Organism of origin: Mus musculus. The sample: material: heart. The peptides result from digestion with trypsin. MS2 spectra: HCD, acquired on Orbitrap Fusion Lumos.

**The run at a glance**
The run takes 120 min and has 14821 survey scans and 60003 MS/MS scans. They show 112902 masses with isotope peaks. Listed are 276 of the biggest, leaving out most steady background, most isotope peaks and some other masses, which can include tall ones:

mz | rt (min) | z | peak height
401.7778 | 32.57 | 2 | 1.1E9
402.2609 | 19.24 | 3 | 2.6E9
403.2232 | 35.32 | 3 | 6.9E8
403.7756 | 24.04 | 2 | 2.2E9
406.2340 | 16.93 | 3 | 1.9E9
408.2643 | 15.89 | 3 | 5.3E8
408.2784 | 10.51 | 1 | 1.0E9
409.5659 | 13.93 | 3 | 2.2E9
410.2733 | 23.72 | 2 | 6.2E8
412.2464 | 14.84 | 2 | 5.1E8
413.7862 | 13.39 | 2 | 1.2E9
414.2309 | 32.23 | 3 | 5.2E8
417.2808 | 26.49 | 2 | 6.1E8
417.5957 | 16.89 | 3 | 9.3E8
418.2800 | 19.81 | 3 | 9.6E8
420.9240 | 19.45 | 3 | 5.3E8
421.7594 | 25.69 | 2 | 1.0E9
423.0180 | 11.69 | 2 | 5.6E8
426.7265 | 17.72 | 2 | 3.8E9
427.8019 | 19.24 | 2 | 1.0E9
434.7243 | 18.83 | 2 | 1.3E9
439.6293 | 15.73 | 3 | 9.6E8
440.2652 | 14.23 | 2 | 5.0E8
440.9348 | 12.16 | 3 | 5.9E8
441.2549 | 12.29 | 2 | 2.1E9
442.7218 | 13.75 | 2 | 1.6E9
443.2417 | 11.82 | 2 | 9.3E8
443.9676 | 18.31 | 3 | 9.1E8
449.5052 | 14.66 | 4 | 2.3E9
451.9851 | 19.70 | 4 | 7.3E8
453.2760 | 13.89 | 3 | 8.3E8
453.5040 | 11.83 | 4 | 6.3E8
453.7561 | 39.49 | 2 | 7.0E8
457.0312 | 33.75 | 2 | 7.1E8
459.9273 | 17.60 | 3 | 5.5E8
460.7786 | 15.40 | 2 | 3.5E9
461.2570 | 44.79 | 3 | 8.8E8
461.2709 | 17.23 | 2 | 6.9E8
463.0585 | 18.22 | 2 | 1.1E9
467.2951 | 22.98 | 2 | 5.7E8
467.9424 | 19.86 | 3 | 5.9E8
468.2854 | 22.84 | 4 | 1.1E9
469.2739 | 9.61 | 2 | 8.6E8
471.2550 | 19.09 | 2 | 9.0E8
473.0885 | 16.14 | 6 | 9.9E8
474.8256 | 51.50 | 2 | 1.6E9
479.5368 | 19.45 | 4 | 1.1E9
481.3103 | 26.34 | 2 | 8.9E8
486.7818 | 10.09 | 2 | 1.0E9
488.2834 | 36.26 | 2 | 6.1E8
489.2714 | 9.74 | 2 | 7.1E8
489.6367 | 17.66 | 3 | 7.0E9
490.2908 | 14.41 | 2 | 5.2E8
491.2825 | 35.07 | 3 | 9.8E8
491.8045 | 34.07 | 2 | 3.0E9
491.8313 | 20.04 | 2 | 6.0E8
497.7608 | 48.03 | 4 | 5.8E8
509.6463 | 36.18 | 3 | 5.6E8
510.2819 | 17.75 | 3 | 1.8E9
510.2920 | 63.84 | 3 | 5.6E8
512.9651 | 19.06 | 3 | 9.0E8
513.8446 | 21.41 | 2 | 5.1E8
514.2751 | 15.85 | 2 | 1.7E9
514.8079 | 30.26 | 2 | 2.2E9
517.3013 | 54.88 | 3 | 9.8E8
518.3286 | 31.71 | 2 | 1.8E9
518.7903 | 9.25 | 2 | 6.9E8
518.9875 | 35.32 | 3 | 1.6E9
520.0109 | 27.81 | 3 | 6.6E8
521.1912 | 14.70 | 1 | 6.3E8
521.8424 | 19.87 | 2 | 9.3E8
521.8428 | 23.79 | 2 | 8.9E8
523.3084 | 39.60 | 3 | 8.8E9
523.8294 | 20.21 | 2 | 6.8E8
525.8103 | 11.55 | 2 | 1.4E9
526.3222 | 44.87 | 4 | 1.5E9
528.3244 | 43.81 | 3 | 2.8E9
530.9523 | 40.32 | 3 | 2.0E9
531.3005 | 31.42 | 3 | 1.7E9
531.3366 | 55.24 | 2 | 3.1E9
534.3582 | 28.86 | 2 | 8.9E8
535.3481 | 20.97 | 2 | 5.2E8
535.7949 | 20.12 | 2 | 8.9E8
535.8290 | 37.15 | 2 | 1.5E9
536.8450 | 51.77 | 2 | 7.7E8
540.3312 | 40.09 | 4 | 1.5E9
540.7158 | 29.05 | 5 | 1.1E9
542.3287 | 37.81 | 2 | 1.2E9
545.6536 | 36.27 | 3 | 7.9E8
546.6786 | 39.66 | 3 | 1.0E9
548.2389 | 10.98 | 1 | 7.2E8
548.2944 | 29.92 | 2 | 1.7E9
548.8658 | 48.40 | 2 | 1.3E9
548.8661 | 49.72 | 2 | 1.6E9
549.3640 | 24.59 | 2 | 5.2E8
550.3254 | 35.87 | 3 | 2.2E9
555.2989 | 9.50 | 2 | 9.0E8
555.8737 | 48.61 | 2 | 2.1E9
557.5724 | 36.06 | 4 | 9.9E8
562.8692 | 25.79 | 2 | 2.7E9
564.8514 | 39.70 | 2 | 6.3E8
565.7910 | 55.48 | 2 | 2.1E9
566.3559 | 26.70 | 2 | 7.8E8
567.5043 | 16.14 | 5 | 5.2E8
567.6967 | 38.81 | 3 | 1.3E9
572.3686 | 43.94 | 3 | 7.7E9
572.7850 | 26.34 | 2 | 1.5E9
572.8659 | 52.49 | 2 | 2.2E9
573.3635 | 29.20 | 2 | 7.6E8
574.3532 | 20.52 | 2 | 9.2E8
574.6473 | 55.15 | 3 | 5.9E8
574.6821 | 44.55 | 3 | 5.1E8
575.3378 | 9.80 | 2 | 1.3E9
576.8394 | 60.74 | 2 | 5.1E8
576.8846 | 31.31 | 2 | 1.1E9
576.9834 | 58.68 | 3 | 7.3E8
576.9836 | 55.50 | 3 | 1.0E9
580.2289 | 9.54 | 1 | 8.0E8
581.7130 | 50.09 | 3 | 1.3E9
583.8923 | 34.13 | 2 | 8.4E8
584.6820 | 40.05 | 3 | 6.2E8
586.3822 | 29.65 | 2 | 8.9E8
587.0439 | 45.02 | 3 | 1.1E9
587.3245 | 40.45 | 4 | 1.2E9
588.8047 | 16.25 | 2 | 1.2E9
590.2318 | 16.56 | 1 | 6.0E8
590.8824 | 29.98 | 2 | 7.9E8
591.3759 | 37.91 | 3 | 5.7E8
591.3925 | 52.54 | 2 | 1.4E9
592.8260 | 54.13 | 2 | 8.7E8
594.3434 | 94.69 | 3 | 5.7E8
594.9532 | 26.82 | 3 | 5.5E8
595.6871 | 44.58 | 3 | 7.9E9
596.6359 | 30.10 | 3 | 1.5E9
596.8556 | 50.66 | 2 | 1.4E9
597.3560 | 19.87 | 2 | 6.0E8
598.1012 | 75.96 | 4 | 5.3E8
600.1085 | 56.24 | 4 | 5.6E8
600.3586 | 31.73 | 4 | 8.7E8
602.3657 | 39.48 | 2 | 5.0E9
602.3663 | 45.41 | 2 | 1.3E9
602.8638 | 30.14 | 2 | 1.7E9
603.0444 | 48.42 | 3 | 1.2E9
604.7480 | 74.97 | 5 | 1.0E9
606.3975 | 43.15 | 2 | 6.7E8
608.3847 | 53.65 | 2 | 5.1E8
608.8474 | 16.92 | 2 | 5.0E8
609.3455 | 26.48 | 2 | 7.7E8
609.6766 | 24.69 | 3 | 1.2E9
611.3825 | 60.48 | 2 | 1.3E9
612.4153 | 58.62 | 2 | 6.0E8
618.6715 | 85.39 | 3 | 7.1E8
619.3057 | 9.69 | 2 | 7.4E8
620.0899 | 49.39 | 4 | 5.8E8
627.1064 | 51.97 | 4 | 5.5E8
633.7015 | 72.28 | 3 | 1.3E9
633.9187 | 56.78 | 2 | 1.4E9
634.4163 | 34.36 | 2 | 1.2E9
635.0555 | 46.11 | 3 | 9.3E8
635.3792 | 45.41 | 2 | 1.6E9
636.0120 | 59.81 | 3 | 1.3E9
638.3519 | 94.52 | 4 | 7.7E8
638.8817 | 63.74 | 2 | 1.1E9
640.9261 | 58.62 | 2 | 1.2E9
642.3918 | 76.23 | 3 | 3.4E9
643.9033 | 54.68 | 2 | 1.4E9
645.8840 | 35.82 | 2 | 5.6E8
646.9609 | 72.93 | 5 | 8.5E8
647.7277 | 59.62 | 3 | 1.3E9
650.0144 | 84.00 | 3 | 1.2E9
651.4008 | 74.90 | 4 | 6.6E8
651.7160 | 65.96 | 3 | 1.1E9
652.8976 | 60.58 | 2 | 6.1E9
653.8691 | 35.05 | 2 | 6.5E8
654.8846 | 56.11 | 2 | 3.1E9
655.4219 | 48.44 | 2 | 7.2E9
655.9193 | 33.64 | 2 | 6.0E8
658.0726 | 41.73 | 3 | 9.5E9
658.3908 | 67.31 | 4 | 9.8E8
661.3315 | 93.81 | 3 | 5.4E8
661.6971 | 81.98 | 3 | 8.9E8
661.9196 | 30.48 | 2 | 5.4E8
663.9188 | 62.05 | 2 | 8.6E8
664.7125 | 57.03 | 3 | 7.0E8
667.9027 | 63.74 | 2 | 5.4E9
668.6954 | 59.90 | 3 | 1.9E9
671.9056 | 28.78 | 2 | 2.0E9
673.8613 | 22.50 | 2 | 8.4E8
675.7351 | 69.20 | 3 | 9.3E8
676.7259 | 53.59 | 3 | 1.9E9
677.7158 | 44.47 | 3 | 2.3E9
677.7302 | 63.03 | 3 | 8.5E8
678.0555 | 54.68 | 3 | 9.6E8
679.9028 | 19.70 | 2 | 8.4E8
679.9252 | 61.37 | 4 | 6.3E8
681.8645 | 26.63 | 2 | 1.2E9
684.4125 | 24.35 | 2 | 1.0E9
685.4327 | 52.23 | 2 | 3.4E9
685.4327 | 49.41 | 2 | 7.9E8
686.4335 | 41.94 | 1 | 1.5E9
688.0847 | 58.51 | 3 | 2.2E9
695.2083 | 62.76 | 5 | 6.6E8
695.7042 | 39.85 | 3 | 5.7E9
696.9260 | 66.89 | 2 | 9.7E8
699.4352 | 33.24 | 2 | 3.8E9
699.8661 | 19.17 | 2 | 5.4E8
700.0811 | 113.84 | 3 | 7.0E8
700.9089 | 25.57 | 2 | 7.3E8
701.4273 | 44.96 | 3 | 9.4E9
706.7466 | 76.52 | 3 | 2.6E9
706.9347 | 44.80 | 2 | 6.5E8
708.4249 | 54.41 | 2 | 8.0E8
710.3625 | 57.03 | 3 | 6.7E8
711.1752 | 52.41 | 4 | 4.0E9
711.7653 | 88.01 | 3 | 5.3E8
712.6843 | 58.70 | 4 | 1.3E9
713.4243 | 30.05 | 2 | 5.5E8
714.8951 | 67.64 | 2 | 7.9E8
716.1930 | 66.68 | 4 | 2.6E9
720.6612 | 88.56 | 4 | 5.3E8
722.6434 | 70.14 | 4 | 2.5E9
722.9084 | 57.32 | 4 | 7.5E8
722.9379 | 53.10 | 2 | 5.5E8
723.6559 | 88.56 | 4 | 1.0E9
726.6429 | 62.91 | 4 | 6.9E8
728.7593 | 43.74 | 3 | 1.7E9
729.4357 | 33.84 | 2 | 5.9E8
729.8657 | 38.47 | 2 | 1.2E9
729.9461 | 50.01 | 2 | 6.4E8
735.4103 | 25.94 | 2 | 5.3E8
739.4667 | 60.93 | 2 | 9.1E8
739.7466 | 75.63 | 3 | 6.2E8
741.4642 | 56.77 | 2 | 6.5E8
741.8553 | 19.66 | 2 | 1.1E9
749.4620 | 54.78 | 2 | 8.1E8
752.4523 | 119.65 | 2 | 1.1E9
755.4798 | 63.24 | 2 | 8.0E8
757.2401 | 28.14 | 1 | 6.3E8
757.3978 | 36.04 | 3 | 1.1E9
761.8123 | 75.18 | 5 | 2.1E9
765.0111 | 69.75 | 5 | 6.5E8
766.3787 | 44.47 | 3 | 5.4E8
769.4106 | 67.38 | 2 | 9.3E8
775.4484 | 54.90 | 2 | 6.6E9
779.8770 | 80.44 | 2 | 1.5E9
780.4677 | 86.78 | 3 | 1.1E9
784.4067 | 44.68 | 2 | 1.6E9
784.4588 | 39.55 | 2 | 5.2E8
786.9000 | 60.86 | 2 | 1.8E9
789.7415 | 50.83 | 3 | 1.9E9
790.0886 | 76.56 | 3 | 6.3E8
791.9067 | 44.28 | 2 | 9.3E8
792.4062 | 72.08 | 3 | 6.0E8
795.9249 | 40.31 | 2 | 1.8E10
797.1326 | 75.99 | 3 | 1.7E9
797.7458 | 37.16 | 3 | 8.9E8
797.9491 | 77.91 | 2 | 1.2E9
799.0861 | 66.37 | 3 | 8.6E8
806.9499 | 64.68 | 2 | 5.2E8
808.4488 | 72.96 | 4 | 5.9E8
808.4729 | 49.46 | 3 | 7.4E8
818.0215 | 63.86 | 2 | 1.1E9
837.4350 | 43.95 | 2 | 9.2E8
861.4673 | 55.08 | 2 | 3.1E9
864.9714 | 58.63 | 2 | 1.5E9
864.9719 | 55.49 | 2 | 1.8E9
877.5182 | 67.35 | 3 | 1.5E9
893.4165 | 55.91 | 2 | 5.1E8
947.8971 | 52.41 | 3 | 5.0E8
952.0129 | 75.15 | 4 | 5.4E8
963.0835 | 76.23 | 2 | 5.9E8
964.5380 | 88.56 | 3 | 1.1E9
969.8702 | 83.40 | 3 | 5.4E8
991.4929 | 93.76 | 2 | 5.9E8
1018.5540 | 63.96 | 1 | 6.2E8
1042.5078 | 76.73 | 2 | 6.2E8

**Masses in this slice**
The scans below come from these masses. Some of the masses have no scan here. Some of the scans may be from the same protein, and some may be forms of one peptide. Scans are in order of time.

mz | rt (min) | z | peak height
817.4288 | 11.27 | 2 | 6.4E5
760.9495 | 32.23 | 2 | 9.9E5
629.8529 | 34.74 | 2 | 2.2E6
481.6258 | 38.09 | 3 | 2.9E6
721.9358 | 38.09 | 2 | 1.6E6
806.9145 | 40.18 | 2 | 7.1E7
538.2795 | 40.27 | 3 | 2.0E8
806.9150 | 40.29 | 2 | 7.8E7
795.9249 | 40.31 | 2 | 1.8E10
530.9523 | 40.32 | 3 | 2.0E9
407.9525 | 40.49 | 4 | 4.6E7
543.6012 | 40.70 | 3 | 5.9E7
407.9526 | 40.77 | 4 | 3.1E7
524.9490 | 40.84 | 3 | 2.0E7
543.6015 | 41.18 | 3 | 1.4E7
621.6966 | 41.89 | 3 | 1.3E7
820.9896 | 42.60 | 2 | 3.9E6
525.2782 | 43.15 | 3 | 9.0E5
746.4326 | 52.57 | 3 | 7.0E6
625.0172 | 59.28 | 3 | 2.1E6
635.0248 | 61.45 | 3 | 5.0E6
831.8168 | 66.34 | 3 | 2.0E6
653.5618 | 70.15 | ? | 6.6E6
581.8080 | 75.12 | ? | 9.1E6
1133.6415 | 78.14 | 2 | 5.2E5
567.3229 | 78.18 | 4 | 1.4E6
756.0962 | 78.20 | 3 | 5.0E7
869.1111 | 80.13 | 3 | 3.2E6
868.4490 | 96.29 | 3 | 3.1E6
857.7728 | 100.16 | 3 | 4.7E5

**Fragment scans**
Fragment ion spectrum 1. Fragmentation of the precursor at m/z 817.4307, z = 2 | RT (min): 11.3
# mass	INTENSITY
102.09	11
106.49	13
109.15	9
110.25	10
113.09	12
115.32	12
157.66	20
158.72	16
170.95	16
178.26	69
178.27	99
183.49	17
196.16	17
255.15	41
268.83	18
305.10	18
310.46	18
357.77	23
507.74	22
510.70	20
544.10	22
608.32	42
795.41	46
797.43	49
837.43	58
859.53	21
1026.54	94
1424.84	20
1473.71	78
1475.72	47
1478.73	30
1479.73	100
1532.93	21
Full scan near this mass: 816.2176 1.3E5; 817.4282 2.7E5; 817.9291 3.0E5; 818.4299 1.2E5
Ions assigned: 255.15 y2-NH3, 608.32 b3, 797.43 y7, 837.43 b5, 1026.54 y9
Best match: [TMTpro]-STDTQPAQTQPR (confidence 0.60)

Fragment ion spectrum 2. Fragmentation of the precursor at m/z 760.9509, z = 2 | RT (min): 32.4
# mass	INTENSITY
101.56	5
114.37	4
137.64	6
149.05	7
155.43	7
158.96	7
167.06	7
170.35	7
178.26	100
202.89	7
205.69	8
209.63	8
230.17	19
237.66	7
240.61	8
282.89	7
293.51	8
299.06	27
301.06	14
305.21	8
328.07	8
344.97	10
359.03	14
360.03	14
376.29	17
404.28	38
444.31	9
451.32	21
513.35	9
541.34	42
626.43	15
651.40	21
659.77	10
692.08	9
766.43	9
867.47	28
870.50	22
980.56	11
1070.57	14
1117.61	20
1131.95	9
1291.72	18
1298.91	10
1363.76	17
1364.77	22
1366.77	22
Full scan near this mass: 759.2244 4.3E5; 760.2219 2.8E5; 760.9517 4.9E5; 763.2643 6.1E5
Ions assigned: 305.21 whole tag, 376.29 a1, 404.28 b1, 451.32 y1, 513.35 a2, 541.34 b2, 626.43 a3, 651.40 y3, 766.43 y4, 867.47 y5, 870.50 b5, 980.56 y6, 1070.57 b7, 1117.61 y7
Best match: [TMTpro]-VHLTDAEK[TMTpro] (confidence 0.99)

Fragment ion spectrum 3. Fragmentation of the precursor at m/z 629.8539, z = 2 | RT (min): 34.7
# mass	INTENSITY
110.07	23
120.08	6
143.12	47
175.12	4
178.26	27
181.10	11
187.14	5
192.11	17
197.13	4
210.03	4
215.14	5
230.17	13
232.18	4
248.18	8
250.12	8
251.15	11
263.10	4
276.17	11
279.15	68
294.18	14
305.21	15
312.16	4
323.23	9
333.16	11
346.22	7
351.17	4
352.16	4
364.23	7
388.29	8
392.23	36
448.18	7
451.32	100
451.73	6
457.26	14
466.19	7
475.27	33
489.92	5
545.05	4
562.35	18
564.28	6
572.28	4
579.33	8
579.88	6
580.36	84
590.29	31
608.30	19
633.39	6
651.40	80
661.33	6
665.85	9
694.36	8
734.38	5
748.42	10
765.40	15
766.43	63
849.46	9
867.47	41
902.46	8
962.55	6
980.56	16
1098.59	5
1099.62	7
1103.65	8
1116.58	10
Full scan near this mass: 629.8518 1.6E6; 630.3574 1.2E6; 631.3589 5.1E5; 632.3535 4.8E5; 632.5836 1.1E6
Relative to scan 2, the neutral mass is about 262.19 Da lighter. Shared peaks include that scan's y1, y3, y4, y5 and y6. Shifted by that mass: scan 2's b2 to 279.15, b5 to 608.30.
Ions assigned: 110.07 imm. H, 187.14 int. LT-CO, 197.13 int. LT-H2O, 215.14 int. LT, 251.15 a2, 279.15 b2, 305.21 whole tag, 364.23 a3, 392.23 b3, 451.32 y1, 475.27 b4-H2O, 562.35 y2-H2O, 580.36 y2, 590.29 b5-H2O, 608.30 b5, 633.39 y3-H2O, 651.40 y3, 661.33 b6-H2O, 748.42 y4-H2O, 766.43 y4, 849.46 y5-H2O, 867.47 y5, 962.55 y6-H2O, 980.56 y6
Best match: [Acetyl]-VHLTDAEK[TMTpro] (confidence 0.99)

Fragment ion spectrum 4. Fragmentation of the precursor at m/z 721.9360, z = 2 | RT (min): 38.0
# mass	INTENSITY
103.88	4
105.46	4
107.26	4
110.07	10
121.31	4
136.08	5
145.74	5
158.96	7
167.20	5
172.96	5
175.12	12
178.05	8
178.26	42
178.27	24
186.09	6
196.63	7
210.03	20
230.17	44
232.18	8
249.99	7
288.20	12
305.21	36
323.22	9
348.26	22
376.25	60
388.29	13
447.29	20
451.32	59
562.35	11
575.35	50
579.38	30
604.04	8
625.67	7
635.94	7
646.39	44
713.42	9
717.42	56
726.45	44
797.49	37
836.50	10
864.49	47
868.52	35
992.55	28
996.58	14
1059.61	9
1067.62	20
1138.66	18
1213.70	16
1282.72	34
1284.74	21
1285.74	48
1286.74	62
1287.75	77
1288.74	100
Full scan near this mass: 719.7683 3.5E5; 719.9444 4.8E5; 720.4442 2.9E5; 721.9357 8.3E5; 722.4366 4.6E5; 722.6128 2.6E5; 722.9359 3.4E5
Ions assigned: 305.21 whole tag, 348.26 a1, 376.25 b1, 447.29 b2, 451.32 y1, 562.35 y2-NH3, 575.35 b3, 579.38 y2, 646.39 b4, 713.42 parent-NH3++, 717.42 b5, 726.45 y3, 797.49 y4, 836.50 a6, 864.49 b6, 868.52 y5, 992.55 b7, 996.58 y6, 1067.62 y7
Best match: [TMTpro]-AAQAAFQK[TMTpro] (confidence 0.99)

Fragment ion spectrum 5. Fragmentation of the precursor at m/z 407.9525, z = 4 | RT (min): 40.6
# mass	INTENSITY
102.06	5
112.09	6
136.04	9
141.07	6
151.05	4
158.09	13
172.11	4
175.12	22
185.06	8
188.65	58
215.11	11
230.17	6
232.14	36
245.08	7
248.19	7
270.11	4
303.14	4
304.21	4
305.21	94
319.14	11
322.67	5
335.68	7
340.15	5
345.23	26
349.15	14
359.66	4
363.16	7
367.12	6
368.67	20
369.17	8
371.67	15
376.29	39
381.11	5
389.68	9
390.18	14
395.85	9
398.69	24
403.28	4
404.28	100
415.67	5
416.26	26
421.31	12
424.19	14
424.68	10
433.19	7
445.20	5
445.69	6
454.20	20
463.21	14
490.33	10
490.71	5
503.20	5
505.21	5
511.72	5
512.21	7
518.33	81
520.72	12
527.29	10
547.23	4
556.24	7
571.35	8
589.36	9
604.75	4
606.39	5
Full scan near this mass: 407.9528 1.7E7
Ions assigned: 102.06 imm. E, 112.09 imm. R-NH3, 158.09 y1-NH3, 175.12 y1, 215.11 y2-NH3, 232.14 y2, 245.08 int. DE, 305.21 whole tag, 340.15 y7-H2O++, 345.23 y3, 349.15 y7++, 376.29 a1, 381.11 int. VGGE[Cation:Ca], 389.68 y8-H2O++, 390.18 y8-NH3++, 398.69 y8++, 404.28 b1, 416.26 y4, 454.20 y9-H2O++, 463.21 y9++, 490.33 a2, 511.72 y10-H2O++, 512.21 y10-NH3++, 518.33 b2, 520.72 y10++, 547.23 y11-H2O++, 556.24 y11++, 571.35 b3-H2O, 589.36 b3, 604.75 y12-NH3++
Best match: [TMTpro]-VNADEVGGEALGR + a calcium ion in place of two protons (+37.947 Da) (site open) (confidence 0.90)

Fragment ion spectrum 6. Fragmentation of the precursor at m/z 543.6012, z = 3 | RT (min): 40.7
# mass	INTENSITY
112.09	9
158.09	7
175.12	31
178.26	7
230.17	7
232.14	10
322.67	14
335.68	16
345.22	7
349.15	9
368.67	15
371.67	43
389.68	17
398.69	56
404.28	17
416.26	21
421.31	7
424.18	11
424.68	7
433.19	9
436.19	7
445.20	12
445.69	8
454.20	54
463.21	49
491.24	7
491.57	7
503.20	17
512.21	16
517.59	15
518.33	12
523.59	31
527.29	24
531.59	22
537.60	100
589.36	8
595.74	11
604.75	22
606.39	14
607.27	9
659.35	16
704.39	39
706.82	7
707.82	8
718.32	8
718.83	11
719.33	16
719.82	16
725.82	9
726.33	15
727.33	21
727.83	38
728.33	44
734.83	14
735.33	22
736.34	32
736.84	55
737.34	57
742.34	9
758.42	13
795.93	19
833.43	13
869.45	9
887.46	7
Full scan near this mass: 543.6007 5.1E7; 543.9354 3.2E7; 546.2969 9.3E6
The same neutral mass as scan 5, at another charge and at about the same time. A modification may sit on another residue here, which would move the fragments between the two sites. Recurring here: scan 5's b1, b2, b3, y1, y2, y3, y4 and y9++.
Ions assigned: 112.09 imm. R-NH3, 158.09 y1-NH3, 175.12 y1, 232.14 y2, 345.22 y3, 404.28 b1, 416.26 y4, 454.20 y9-H2O++, 463.21 y9++, 512.21 y10-NH3++, 518.33 b2, 527.29 y5-H2O, 537.60 parent-H2O+++, 589.36 b3, 604.75 y12-NH3++, 659.35 y7, 704.39 b4, 758.42 y8
Best match: [TMTpro]-VNADEVGGEALGR, carrying a calcium ion in place of two protons (+37.947 Da) at an undetermined site (confidence 0.90)

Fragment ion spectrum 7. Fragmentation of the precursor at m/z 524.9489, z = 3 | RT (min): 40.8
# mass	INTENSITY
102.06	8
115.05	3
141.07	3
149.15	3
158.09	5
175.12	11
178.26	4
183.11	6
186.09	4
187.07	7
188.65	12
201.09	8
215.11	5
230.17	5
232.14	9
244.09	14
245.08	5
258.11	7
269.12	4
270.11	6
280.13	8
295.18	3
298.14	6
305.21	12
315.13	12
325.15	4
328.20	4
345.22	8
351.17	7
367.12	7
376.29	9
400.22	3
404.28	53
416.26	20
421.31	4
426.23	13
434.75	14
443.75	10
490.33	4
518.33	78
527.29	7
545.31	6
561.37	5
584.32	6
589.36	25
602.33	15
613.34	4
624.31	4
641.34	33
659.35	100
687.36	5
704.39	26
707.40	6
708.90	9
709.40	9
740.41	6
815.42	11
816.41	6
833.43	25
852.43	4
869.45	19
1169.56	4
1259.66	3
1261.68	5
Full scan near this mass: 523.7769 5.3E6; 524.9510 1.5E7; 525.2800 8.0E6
Ions assigned: 102.06 imm. E, 115.05 int. GG, 158.09 y1-NH3, 175.12 y1, 186.09 int. NA, 187.07 int. AD, 215.11 y2-NH3, 232.14 y2, 245.08 int. DE, 305.21 whole tag, 325.15 int. VGGE[Dehydrated], 328.20 y3-NH3, 345.22 y3, 376.29 a1, 404.28 b1, 416.26 y4, 490.33 a2, 518.33 b2, 527.29 y5, 561.37 a3, 584.32 y6, 589.36 b3, 624.31 y7-NH3, 641.34 y7, 687.36 b4-NH3, 704.39 b4, 740.41 y8, 815.42 b5-H2O, 816.41 b5-NH3, 833.43 b5, 852.43 y9-NH3, 869.45 y9, 1169.56 y12
Best match: [TMTpro]-VNADEVGGE[Dehydrated]ALGR (confidence 0.35) or [TMTpro]-VNADE[Dehydrated]VGGEALGR (confidence 0.05)
Too few site-determining ions to place the modification firmly.

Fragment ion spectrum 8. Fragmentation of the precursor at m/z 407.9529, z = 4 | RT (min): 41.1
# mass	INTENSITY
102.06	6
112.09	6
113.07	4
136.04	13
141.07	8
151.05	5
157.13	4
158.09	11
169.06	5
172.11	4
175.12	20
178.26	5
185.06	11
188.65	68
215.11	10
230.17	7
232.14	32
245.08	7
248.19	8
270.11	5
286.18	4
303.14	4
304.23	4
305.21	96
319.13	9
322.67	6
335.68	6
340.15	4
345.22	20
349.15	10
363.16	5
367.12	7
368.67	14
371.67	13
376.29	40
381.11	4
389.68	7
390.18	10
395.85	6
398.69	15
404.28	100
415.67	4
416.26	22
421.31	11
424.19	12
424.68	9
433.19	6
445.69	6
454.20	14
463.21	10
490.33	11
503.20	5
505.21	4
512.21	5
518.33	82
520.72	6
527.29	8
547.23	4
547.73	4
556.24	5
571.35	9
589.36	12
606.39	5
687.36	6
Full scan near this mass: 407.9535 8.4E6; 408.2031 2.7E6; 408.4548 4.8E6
The same neutral mass and time as scan 6, whose b2, b3, y2, y3, y4 and y9++ are here too. So this is probably the same peptide, although on its own this scan gives no match.
Ions assigned: -
Best match: no confident match

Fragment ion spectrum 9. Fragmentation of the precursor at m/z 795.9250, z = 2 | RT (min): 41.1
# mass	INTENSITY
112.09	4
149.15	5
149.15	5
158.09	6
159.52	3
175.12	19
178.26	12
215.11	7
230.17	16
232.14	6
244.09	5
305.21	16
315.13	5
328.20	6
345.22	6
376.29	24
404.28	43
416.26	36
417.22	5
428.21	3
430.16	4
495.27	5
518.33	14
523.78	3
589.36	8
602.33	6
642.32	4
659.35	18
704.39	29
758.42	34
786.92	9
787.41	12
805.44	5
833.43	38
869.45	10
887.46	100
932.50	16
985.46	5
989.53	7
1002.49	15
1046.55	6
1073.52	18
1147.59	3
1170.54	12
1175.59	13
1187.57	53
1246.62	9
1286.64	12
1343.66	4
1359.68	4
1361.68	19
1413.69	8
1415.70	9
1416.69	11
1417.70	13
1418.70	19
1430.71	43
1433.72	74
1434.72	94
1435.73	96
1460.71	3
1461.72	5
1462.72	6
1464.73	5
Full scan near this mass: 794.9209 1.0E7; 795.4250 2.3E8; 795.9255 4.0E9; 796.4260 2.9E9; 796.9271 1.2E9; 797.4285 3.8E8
Compared with scan 5, this peptide measures about 37.95 Da lighter. Recurring here: that scan's b1, b2, b3, y1, y2, y3 and y4.
Ions assigned: 112.09 imm. R-NH3, 158.09 y1-NH3, 175.12 y1, 215.11 y2-NH3, 232.14 y2, 244.09 int. GGE, 305.21 whole tag, 315.13 int. GGEA, 328.20 y3-NH3, 345.22 y3, 376.29 a1, 404.28 b1, 416.26 y4, 430.16 int. NADE, 518.33 b2, 589.36 b3, 602.33 y6, 642.32 y7-NH3, 659.35 y7, 704.39 b4, 758.42 y8, 786.92 parent-H2O++, 787.41 parent-NH3++, 805.44 a5, 833.43 b5, 869.45 y9-H2O, 887.46 y9, 932.50 b6, 985.46 y10-NH3, 989.53 b7, 1002.49 y10, 1046.55 b8, 1073.52 y11, 1147.59 a9, 1170.54 y12-NH3, 1175.59 b9, 1187.57 y12, 1246.62 b10
Best match: [TMTpro]-VNADEVGGEALGR (confidence 0.99)

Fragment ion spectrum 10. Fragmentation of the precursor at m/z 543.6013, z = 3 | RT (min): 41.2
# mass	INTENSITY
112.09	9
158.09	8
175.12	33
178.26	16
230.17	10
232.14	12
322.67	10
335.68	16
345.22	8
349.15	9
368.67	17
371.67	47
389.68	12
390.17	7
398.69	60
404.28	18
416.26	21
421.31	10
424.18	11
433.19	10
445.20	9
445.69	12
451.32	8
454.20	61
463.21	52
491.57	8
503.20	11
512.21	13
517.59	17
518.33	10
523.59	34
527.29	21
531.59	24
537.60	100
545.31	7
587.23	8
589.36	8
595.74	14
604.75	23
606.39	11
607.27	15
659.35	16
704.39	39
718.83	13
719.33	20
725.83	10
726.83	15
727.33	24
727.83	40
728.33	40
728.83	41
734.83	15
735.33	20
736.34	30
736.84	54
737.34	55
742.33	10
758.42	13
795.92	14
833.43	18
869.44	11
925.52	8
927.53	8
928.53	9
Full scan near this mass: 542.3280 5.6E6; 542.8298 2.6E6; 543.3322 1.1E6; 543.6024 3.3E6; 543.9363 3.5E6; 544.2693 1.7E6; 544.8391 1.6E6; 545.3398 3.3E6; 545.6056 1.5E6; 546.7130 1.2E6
The same precursor as scan 6. The peaks in common include that scan's b4, y1, y2, y3, y4, y7, y8 and y9++.
Ions assigned: 112.09 imm. R-NH3, 158.09 y1-NH3, 175.12 y1, 232.14 y2, 345.22 y3, 404.28 b1, 416.26 y4, 454.20 y9-H2O++, 463.21 y9++, 512.21 y10-NH3++, 518.33 b2, 527.29 y5-H2O, 537.60 parent-H2O+++, 545.31 y5, 589.36 b3, 604.75 y12-NH3++, 659.35 y7, 704.39 b4, 758.42 y8
Best match: [TMTpro]-VNADEVGGEALGR + a calcium ion in place of two protons (+37.947 Da) (site open) (confidence 0.90)

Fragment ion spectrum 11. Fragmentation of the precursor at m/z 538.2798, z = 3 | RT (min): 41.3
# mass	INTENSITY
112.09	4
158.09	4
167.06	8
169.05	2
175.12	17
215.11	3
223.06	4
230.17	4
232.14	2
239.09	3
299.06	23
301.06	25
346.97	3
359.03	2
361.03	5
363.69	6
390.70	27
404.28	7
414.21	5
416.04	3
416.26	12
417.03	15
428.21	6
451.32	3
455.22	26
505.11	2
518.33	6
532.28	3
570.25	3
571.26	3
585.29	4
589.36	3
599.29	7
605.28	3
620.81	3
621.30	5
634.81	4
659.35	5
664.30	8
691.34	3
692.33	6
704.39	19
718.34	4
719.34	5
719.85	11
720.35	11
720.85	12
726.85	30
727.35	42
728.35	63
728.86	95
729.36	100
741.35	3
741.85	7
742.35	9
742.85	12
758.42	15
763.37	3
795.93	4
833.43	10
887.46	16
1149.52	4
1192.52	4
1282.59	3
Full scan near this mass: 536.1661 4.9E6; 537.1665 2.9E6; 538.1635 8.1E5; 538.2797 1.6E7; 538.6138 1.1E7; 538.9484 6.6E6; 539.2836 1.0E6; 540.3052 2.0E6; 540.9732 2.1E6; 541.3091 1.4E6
Against scan 9, this peptide measures about 21.98 Da heavier. Recurring here: that scan's b2, b3, b4, y1, y2, y4, y7 and y8.
Ions assigned: 112.09 imm. R-NH3, 158.09 y1-NH3, 175.12 y1, 215.11 y2-NH3, 232.14 y2, 404.28 b1, 416.26 y4, 455.22 y9++, 518.33 b2, 532.28 parent-H2O+++, 589.36 b3, 605.28 y12++, 659.35 y7, 704.39 b4, 758.42 y8, 1192.52 y12-NH3
Best match: [TMTpro]-VNADEVGGEALGR with a sodium ion in place of a proton (+21.982 Da); the site is not settled (confidence 0.90)

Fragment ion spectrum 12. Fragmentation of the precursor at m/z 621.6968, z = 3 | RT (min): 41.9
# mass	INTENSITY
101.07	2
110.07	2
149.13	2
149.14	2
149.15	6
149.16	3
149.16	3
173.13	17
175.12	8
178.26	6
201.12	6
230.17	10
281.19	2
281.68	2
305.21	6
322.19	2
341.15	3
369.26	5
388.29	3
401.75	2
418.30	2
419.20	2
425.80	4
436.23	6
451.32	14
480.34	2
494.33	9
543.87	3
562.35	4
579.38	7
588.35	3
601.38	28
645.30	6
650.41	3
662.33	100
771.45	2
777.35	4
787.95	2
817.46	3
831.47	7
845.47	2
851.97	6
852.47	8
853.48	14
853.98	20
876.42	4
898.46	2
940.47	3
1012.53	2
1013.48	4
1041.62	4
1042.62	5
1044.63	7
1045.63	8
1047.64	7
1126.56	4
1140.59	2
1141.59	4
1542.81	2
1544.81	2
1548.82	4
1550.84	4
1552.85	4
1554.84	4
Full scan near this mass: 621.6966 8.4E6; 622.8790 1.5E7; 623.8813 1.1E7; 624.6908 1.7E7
Ions assigned: 110.07 imm. H, 175.12 y1, 305.21 whole tag, 322.19 y2, 341.15 int. PEN, 369.26 b1++, 419.20 y3-NH3, 425.80 b2++, 436.23 y3, 494.33 b3++, 543.87 b4++, 601.38 b5++, 645.30 y5-NH3, 662.33 y5, 771.45 b8++, 777.35 y6, 876.42 y7, 1013.48 y8, 1126.56 y9
Best match: [TMTpro]-K[TMTpro]LHVDPENFR (confidence 0.99)

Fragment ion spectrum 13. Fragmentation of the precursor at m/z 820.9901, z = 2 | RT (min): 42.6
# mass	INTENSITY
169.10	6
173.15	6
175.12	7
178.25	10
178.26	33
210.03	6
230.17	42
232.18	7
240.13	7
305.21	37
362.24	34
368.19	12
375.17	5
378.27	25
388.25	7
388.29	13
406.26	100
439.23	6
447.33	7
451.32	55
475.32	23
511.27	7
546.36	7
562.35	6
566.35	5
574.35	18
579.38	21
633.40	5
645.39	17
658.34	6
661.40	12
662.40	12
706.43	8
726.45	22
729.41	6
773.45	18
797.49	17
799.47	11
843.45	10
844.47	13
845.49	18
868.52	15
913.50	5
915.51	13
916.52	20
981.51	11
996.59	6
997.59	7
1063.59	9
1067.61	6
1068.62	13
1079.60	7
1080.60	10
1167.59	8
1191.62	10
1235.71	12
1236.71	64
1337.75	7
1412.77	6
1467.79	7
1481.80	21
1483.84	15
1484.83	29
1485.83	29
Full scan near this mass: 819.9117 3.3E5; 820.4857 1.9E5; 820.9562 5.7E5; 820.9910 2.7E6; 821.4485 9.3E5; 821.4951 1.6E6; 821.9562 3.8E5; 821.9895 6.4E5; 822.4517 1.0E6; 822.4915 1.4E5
Against scan 4, the neutral mass is about 198.11 Da heavier. Recurring here: that scan's y1, y2, y3, y4, y5, y6 and y7. Moved by the same mass: scan 4's b1 to 574.35 (b3 here), b2 to 645.39 (b4 here), b3 to 773.45 (b5 here), b5 to 915.51 (b7 here).
Ions assigned: 240.13 int. PAA, 305.21 whole tag, 368.19 int. PAAQ, 378.27 a1, 406.26 b1, 439.23 int. PAAQA, 451.32 y1, 475.32 a2, 546.36 a3, 562.35 y2-NH3, 574.35 b3, 579.38 y2, 645.39 b4, 726.45 y3, 773.45 b5, 797.49 y4, 868.52 y5, 915.51 b7, 996.59 y6, 997.59 y6 isotope, 1067.61 y7, 1235.71 y9
Best match: [TMTpro]-TPAAQAAFQK[TMTpro] (confidence 0.99)

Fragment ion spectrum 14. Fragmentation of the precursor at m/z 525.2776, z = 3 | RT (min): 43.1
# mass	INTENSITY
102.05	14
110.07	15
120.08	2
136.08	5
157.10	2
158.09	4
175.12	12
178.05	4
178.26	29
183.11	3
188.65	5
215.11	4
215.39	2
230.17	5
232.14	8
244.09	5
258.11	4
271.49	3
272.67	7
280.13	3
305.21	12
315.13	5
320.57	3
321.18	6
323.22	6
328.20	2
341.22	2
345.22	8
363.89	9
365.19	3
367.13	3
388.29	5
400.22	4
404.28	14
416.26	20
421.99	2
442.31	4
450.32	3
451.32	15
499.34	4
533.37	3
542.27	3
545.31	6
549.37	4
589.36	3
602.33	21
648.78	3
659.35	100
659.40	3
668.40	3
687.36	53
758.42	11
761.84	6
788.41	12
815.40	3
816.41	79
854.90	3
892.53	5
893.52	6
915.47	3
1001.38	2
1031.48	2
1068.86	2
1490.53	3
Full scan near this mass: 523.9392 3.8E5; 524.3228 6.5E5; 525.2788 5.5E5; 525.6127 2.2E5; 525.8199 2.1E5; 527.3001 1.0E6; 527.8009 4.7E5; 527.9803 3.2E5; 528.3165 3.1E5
Compared with scan 9, the neutral mass is about 17.02 Da lighter. Recurring here: scan 9's b1, y1, y2, y3, y4, y6, y7 and y8. Shifted by that mass: scan 9's b4 to 687.36, b5 to 816.41, b6 to 915.47.
Ions assigned: 102.05 imm. E, 157.10 int. VG, 158.09 y1-NH3, 175.12 y1, 215.11 y2-NH3, 232.14 y2, 244.09 int. GGE, 258.11 int. GEA, 305.21 whole tag, 315.13 int. GGEA, 328.20 y3-NH3, 345.22 y3, 404.28 b1, 416.26 y4, 545.31 y5, 602.33 y6, 659.35 y7, 687.36 b4, 758.42 y8, 788.41 a5, 816.41 b5, 915.47 b6
Best match: [TMTpro]-VN[Ammonia-loss]ADEVGGEALGR (confidence 0.65)

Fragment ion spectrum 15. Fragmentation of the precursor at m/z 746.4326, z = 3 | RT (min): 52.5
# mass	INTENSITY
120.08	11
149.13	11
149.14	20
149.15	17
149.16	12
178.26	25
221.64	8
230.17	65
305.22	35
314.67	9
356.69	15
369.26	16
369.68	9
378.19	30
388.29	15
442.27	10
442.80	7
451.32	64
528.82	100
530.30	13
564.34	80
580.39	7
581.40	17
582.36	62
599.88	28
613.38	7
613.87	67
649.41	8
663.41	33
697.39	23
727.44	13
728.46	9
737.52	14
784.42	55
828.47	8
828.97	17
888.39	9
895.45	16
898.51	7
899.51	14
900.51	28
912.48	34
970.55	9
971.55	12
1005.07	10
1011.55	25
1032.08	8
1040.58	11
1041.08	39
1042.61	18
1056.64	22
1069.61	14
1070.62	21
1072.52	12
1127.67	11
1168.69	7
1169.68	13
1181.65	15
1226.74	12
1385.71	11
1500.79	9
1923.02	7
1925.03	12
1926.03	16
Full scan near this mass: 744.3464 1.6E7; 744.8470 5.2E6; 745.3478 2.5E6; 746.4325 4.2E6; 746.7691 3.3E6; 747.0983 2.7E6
Ions assigned: 120.08 imm. F, 305.22 whole tag, 369.26 b1++, 442.80 b2++, 451.32 y1, 528.82 b4++, 564.34 b5++, 582.36 y2, 613.87 b6++, 663.41 b7++, 697.39 y3, 727.44 b8++, 737.52 b1, 784.42 y4, 828.47 b10++, 895.45 y5-NH3, 912.48 y5, 1011.55 y6, 1056.64 b4, 1127.67 b5, 1181.65 y8, 1226.74 b6
Best match: [TMTpro]-K[TMTpro]FGDAVVQSDMK[TMTpro] (confidence 0.99)

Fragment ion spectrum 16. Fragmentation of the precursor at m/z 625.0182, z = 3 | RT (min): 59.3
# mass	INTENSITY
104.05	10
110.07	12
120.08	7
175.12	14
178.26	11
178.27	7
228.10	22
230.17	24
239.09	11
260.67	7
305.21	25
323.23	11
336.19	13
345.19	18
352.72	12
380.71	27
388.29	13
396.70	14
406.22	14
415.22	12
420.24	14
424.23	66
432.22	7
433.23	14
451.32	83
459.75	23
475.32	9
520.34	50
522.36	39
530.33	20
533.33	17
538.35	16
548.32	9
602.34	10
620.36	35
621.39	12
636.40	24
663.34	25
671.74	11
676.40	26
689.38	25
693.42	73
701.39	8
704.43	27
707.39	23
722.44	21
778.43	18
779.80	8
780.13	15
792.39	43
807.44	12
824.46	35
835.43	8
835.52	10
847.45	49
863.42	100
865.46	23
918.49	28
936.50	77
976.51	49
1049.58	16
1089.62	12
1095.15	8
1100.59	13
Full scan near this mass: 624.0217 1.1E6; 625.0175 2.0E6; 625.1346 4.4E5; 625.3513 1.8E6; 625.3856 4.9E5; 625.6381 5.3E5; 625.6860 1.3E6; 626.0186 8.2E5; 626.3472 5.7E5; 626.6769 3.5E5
Ions assigned: 104.05 imm. M, 305.21 whole tag, 420.24 b1, 451.32 y1, 522.36 y2, 533.33 b2, 620.36 b3, 636.40 y3, 676.40 y4-NH3, 689.38 b4-H2O, 693.42 y4, 707.39 b4, 778.43 b5, 807.44 y5-NH3, 824.46 y5, 847.45 b6-H2O, 865.46 b6, 918.49 b7-H2O, 936.50 b7, 1049.58 b8
Best match: [TMTpro]-DLSSASAIMGNAK[TMTpro] (confidence 0.99)

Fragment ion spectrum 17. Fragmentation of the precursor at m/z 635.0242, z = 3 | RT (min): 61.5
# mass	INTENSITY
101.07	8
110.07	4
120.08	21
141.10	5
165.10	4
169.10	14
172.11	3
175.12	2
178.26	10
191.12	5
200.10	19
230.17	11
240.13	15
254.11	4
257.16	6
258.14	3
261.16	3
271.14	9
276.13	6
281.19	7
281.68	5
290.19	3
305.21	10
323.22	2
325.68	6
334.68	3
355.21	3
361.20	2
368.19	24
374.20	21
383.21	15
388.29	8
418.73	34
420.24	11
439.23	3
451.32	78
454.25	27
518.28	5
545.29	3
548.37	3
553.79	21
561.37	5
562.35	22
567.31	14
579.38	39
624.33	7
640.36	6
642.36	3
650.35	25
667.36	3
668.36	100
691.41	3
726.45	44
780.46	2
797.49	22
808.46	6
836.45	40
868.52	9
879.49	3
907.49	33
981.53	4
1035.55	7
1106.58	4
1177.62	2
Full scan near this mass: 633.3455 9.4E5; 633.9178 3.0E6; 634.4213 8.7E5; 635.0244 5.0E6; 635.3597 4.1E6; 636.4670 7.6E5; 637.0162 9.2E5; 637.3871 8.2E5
Against scan 13, the neutral mass is about 262.09 Da heavier. The peaks in common include that scan's y1, y2, y3, y4 and y5. Moved by the same mass: that scan's b1 to 668.36 (b3 here), b3 to 836.45 (b5 here), b4 to 907.49 (b6 here), b5 to 1035.55 (b7 here), b7 to 1177.62 (b9 here).
Ions assigned: 101.07 imm. Q, 120.08 imm. F, 141.10 int. PA-CO, 169.10 int. PA, 172.11 int. AQ-CO, 200.10 int. AQ, 240.13 int. PAA, 271.14 int. AAQ, 276.13 int. FQ, 281.68 y2-NH3++, 290.19 y2++, 305.21 whole tag, 355.21 y3-NH3++, 368.19 int. PAAQ, 420.24 b1, 439.23 int. PAAQA, 451.32 y1, 561.37 y2-H2O, 562.35 y2-NH3, 567.31 b2, 579.38 y2, 640.36 a3, 650.35 b3-H2O, 668.36 b3, 726.45 y3, 780.46 y4-NH3, 797.49 y4, 808.46 a5, 836.45 b5, 868.52 y5, 879.49 a6, 907.49 b6, 1035.55 b7, 1106.58 b8, 1177.62 b9
Best match: [TMTpro]-DFTPAAQAAFQK[TMTpro] (confidence 0.99)

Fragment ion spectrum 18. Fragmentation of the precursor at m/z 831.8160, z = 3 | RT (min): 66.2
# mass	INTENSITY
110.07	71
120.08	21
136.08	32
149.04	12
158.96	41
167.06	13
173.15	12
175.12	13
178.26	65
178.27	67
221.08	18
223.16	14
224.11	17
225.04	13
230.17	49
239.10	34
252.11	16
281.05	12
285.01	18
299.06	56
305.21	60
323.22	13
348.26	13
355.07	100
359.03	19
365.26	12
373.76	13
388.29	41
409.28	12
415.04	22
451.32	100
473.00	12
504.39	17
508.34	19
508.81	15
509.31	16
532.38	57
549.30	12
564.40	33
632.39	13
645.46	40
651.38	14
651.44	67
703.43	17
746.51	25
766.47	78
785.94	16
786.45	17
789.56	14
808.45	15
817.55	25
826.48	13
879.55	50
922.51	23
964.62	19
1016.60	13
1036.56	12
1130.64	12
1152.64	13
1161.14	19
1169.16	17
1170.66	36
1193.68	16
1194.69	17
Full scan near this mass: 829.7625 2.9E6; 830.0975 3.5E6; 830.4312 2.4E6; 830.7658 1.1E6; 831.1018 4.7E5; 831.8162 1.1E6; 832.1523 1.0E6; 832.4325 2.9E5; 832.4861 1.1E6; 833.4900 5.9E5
Ions assigned: 110.07 imm. H, 120.08 imm. F, 305.21 whole tag, 373.76 b4++, 409.28 b5++, 451.32 y1, 504.39 a2, 508.81 y6++, 509.31 y6++ isotope, 532.38 b2, 564.40 y2, 645.46 b3, 651.44 y3, 746.51 b4, 766.47 y4, 789.56 a5, 817.55 b5, 879.55 y5, 964.62 b6, 1016.60 y6, 1130.64 y7, 1193.68 b8, 1194.69 b8 isotope
Best match: K[TMTpro]VITAFNDGLNHLDSLK[TMTpro] (confidence 0.98)

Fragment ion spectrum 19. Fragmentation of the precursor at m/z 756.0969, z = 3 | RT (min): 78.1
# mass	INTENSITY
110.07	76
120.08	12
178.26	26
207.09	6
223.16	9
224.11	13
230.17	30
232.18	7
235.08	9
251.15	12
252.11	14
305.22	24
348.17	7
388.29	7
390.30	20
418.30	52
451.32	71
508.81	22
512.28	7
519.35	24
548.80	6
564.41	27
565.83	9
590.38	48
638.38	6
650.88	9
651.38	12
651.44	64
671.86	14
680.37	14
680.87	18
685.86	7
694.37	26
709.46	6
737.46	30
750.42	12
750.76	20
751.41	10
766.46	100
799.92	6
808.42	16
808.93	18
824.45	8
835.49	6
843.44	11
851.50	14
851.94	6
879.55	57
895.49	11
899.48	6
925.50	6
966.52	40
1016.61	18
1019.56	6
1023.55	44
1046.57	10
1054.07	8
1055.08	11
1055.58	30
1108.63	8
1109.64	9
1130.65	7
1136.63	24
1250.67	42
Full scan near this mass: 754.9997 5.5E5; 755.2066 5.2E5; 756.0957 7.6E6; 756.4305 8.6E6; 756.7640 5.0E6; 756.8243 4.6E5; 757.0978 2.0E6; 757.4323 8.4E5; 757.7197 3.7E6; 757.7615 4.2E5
Against scan 18, this peptide measures about 227.16 Da lighter. The peaks in common include that scan's y1, y2, y3, y4, y5, y6, y6++ and y7. Moved by the same mass: scan 18's b3 to 418.30 (b1 here), b4 to 519.35 (b2 here), b5 to 590.38 (b3 here), b6 to 737.46 (b4 here), b8 to 966.52 (b6 here).
Ions assigned: 110.07 imm. H, 120.08 imm. F, 223.16 int. HL-CO, 224.11 int. NH-CO, 251.15 int. HL, 252.11 int. NH, 305.22 whole tag, 390.30 a1, 418.30 b1, 451.32 y1, 508.81 y6++, 519.35 b2, 564.41 y2, 565.83 y7++, 590.38 b3, 650.88 y9++, 651.38 y9++ isotope, 651.44 y3, 685.86 b10-NH3++, 694.37 b10++, 709.46 a4, 737.46 b4, 750.42 parent-NH3+++, 750.76 parent-NH3+++ isotope, 766.46 y4, 799.92 b12-NH3++, 808.42 b12++, 808.93 b12++ isotope, 843.44 b13-NH3++, 851.50 b5, 851.94 b13++, 879.55 y5, 899.48 b14-H2O++, 966.52 b6, 1016.61 y6, 1023.55 b7, 1108.63 a8, 1109.64 a8 isotope, 1130.65 y7, 1136.63 b8, 1250.67 b9
Best match: [TMTpro]-ITAFNDGLNHLDSLK[TMTpro] (confidence 0.99)

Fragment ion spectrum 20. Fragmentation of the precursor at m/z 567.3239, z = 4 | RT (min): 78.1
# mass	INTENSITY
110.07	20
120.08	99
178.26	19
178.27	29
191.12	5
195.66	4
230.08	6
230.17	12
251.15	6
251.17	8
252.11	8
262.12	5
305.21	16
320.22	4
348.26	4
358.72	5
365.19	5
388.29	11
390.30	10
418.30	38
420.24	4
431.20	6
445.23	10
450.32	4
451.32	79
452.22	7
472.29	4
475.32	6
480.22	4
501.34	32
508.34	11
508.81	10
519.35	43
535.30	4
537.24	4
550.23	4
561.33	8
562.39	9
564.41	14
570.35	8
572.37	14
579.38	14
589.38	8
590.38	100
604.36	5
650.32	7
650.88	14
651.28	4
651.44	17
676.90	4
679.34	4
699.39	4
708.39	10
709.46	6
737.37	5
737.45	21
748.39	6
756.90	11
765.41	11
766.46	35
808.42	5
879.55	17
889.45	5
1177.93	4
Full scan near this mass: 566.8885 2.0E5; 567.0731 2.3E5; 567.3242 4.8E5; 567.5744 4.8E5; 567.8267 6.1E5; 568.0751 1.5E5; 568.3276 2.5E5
The same neutral mass as scan 19, at another charge and at about the same time. Recurring here: that scan's b12++, y1, y2, y3, y4, y5, y6++ and y9++.
Ions assigned: 110.07 imm. H, 120.08 imm. F, 230.08 int. ND, 251.15 int. HL, 252.11 int. NH, 262.12 int. FN, 305.21 whole tag, 365.19 int. LNH, 390.30 a1, 418.30 b1, 451.32 y1, 480.22 int. NHLD, 501.34 b2-H2O, 508.81 y6++, 519.35 b2, 562.39 a3, 564.41 y2, 572.37 b3-H2O, 590.38 b3, 650.88 y9++, 651.44 y3, 699.39 y10-H2O++, 708.39 y10++, 709.46 a4, 737.45 b4, 756.90 y11-NH3++, 765.41 y11++, 766.46 y4, 808.42 b12++, 879.55 y5
Best match: [TMTpro]-ITAFNDGLNHLDSLK[TMTpro] (confidence 0.99)

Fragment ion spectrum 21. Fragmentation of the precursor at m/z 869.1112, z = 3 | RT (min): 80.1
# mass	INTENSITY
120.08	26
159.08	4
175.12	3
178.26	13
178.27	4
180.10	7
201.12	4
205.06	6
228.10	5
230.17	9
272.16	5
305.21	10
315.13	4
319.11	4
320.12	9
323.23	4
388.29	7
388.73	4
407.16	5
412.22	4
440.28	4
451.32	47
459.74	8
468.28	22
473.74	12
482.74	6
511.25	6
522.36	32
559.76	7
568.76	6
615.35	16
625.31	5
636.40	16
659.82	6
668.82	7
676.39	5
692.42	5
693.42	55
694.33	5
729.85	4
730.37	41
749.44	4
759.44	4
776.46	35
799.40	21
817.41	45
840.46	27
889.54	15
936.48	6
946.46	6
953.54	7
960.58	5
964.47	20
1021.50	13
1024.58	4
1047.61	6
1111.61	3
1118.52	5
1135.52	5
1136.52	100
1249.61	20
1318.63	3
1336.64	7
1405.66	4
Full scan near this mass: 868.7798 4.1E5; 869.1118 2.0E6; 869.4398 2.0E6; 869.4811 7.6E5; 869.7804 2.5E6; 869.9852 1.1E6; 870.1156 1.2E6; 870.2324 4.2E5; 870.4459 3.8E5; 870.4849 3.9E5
Relative to scan 16, the neutral mass is about 732.28 Da heavier. The peaks in common include scan 16's y1, y2, y3 and y4.
Ions assigned: 120.08 imm. F, 159.08 int. SA, 201.12 int. LS, 205.06 int. M[Oxidation]G, 272.16 int. SAI, 305.21 whole tag, 319.11 int. M[Oxidation]GN, 320.12 int. FGD, 407.16 int. DSFG, 412.22 y5-NH3++, 440.28 a1, 451.32 y1, 468.28 b1, 522.36 y2, 615.35 b2, 636.40 y3, 676.39 y4-NH3, 693.42 y4, 730.37 b3, 776.46 y5-CH4SO, 799.40 b4-H2O, 817.41 b4, 840.46 y5, 889.54 y6-CH4SO, 936.48 a5, 946.46 b5-H2O, 953.54 y6, 960.58 y7-CH4SO, 964.47 b5, 1021.50 b6, 1024.58 y7, 1047.61 y8-CH4SO, 1111.61 y8, 1118.52 b7-H2O, 1136.52 b7, 1249.61 b8, 1318.63 b9-H2O, 1336.64 b9, 1405.66 b10-H2O
Best match: [TMTpro]-YFDSFGDLSSASAIM[Oxidation]GNAK[TMTpro] (confidence 0.99)

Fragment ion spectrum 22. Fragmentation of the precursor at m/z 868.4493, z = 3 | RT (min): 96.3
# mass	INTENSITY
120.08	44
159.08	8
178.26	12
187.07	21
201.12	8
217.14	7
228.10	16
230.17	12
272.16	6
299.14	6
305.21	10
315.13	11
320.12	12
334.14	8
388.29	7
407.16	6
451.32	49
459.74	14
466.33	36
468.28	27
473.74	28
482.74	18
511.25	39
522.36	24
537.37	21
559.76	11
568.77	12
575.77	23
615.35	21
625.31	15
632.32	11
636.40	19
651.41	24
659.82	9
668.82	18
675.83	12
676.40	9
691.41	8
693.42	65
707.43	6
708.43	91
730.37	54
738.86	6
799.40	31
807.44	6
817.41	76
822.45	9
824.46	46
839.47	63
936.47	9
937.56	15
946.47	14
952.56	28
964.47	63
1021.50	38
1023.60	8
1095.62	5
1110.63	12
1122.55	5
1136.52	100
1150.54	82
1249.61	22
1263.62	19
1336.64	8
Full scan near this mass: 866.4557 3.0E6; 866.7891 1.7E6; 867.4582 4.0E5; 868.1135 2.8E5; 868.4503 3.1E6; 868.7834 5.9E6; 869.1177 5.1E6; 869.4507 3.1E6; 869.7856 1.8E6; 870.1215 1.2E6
Ions assigned: -
Best match: unassigned

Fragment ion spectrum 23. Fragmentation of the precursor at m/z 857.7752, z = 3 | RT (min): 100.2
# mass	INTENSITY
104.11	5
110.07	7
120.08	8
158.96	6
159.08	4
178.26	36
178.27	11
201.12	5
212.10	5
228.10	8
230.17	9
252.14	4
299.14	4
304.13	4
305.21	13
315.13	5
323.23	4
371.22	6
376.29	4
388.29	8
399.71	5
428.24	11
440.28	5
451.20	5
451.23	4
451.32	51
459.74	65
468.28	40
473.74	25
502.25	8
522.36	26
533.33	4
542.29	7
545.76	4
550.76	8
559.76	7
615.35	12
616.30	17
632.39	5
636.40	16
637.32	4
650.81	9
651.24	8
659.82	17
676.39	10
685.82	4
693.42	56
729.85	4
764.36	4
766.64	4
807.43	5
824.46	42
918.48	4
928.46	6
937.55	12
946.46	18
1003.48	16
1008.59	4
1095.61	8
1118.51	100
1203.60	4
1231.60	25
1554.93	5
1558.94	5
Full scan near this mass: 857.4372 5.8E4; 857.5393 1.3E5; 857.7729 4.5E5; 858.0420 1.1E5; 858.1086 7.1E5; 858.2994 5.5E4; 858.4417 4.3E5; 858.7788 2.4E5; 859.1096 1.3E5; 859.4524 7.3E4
Compared with scan 21, this peptide measures about 34.01 Da lighter. Shared peaks include that scan's b1, b2, y1, y2, y3 and y4.
Ions assigned: 120.08 imm. F, 159.08 int. SA, 201.12 int. LS, 305.21 whole tag, 440.28 a1, 451.32 y1, 468.28 b1, 522.36 y2, 615.35 b2, 636.40 y3, 676.39 y4-NH3, 693.42 y4, 807.43 y5-NH3, 824.46 y5, 928.46 b5-H2O, 937.55 y6, 946.46 b5, 1003.48 b6, 1008.59 y7, 1095.61 y8, 1118.51 b7, 1203.60 a8, 1231.60 b8
Best match: [TMTpro]-YFD[Dehydrated]SFGDLSSASAIMGNAK[TMTpro] (confidence 0.60) or [TMTpro]-YFDS[Dehydrated]FGDLSSASAIMGNAK[TMTpro] (confidence 0.30)
Too few site-determining ions to place the modification firmly.

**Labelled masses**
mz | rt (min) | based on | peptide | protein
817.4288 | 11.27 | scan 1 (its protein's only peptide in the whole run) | [TMTpro]-STDTQPAQTQPR (uncertain) | Alpk3, if the peptide is right (rests on one peptide)
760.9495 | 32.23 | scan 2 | [TMTpro]-VHLTDAEK[TMTpro] | Hbb-b1 (or a close relative)
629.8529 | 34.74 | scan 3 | [Acetyl]-VHLTDAEK[TMTpro] | Hbb-b1 (or a close relative)
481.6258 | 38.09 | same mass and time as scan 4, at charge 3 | [TMTpro]-AAQAAFQK[TMTpro] | Hbb-b1 (or a close relative)
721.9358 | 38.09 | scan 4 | [TMTpro]-AAQAAFQK[TMTpro] | Hbb-b1 (or a close relative)
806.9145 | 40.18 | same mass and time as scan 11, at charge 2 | [TMTpro]-VNADEVGGEALGR + a sodium ion in place of a proton (+21.982 Da) (site open) | a variant or close relative of Hbb-b1
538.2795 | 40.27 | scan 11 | [TMTpro]-VNADEVGGEALGR with a sodium ion in place of a proton (+21.982 Da); the site is not settled | a variant or close relative of Hbb-b1
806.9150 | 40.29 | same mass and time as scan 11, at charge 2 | [TMTpro]-VNADEVGGEALGR with a sodium ion in place of a proton (+21.982 Da); the site is not settled | a variant or close relative of Hbb-b1
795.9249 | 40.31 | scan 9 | [TMTpro]-VNADEVGGEALGR | a variant or close relative of Hbb-b1
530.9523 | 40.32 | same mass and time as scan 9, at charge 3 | [TMTpro]-VNADEVGGEALGR | a variant or close relative of Hbb-b1
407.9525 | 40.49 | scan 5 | [TMTpro]-VNADEVGGEALGR and a calcium ion in place of two protons (+37.947 Da), position not fixed by the fragments | a variant or close relative of Hbb-b1
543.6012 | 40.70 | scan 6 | [TMTpro]-VNADEVGGEALGR, carrying a calcium ion in place of two protons (+37.947 Da) at an undetermined site | a variant or close relative of Hbb-b1
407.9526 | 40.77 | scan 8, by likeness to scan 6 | [TMTpro]-VNADEVGGEALGR, carrying a calcium ion in place of two protons (+37.947 Da) at an undetermined site | a variant or close relative of Hbb-b1
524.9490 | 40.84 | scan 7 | [TMTpro]-VNADEVGGE[Dehydrated]ALGR (only a guess) | a variant or close relative of Hbb-b1, if the peptide is right
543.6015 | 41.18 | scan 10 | [TMTpro]-VNADEVGGEALGR with a calcium ion in place of two protons (+37.947 Da) (unlocalised) | a variant or close relative of Hbb-b1
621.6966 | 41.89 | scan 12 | [TMTpro]-K[TMTpro]LHVDPENFR | Hbb-b1 (or a close relative)
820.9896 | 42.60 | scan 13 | [TMTpro]-TPAAQAAFQK[TMTpro] | Hbb-b1 (or a close relative)
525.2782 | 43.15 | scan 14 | [TMTpro]-VN[Ammonia-loss]ADEVGGEALGR (uncertain) | a variant or close relative of Hbb-b1, if the peptide is right
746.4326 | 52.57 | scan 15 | [TMTpro]-K[TMTpro]FGDAVVQSDMK[TMTpro] | Hspa1a (or a close relative)
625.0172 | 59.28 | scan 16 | [TMTpro]-DLSSASAIMGNAK[TMTpro] | Hbb-b1 (or a close relative)
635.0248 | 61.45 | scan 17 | [TMTpro]-DFTPAAQAAFQK[TMTpro] | Hbb-b1 (or a close relative)
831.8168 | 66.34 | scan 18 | K[TMTpro]VITAFNDGLNHLDSLK[TMTpro] | Hbb-b1 (or a close relative)
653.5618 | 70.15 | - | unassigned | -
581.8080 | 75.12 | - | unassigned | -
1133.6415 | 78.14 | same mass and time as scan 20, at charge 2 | [TMTpro]-ITAFNDGLNHLDSLK[TMTpro] | Hbb-b1 (or a close relative)
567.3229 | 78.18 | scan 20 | [TMTpro]-ITAFNDGLNHLDSLK[TMTpro] | Hbb-b1 (or a close relative)
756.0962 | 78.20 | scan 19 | [TMTpro]-ITAFNDGLNHLDSLK[TMTpro] | Hbb-b1 (or a close relative)
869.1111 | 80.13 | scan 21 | [TMTpro]-YFDSFGDLSSASAIM[Oxidation]GNAK[TMTpro] | Hbb-b1 (or a close relative)
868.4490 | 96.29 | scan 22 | unassigned | -
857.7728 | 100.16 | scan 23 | [TMTpro]-YFD[Dehydrated]SFGDLSSASAIMGNAK[TMTpro] (site uncertain) | Hbb-b1 (or a close relative)

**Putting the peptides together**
- Scans 2, 3, 4, 5, 6, 9, 10, 11, 12, 13, 16, 17, 18, 19, 20, 21 and 23: 10 peptides of Hemoglobin subunit beta-1 (Hbb-b1, P02088) or of its close relatives. Scans 7 and 14 may belong here too.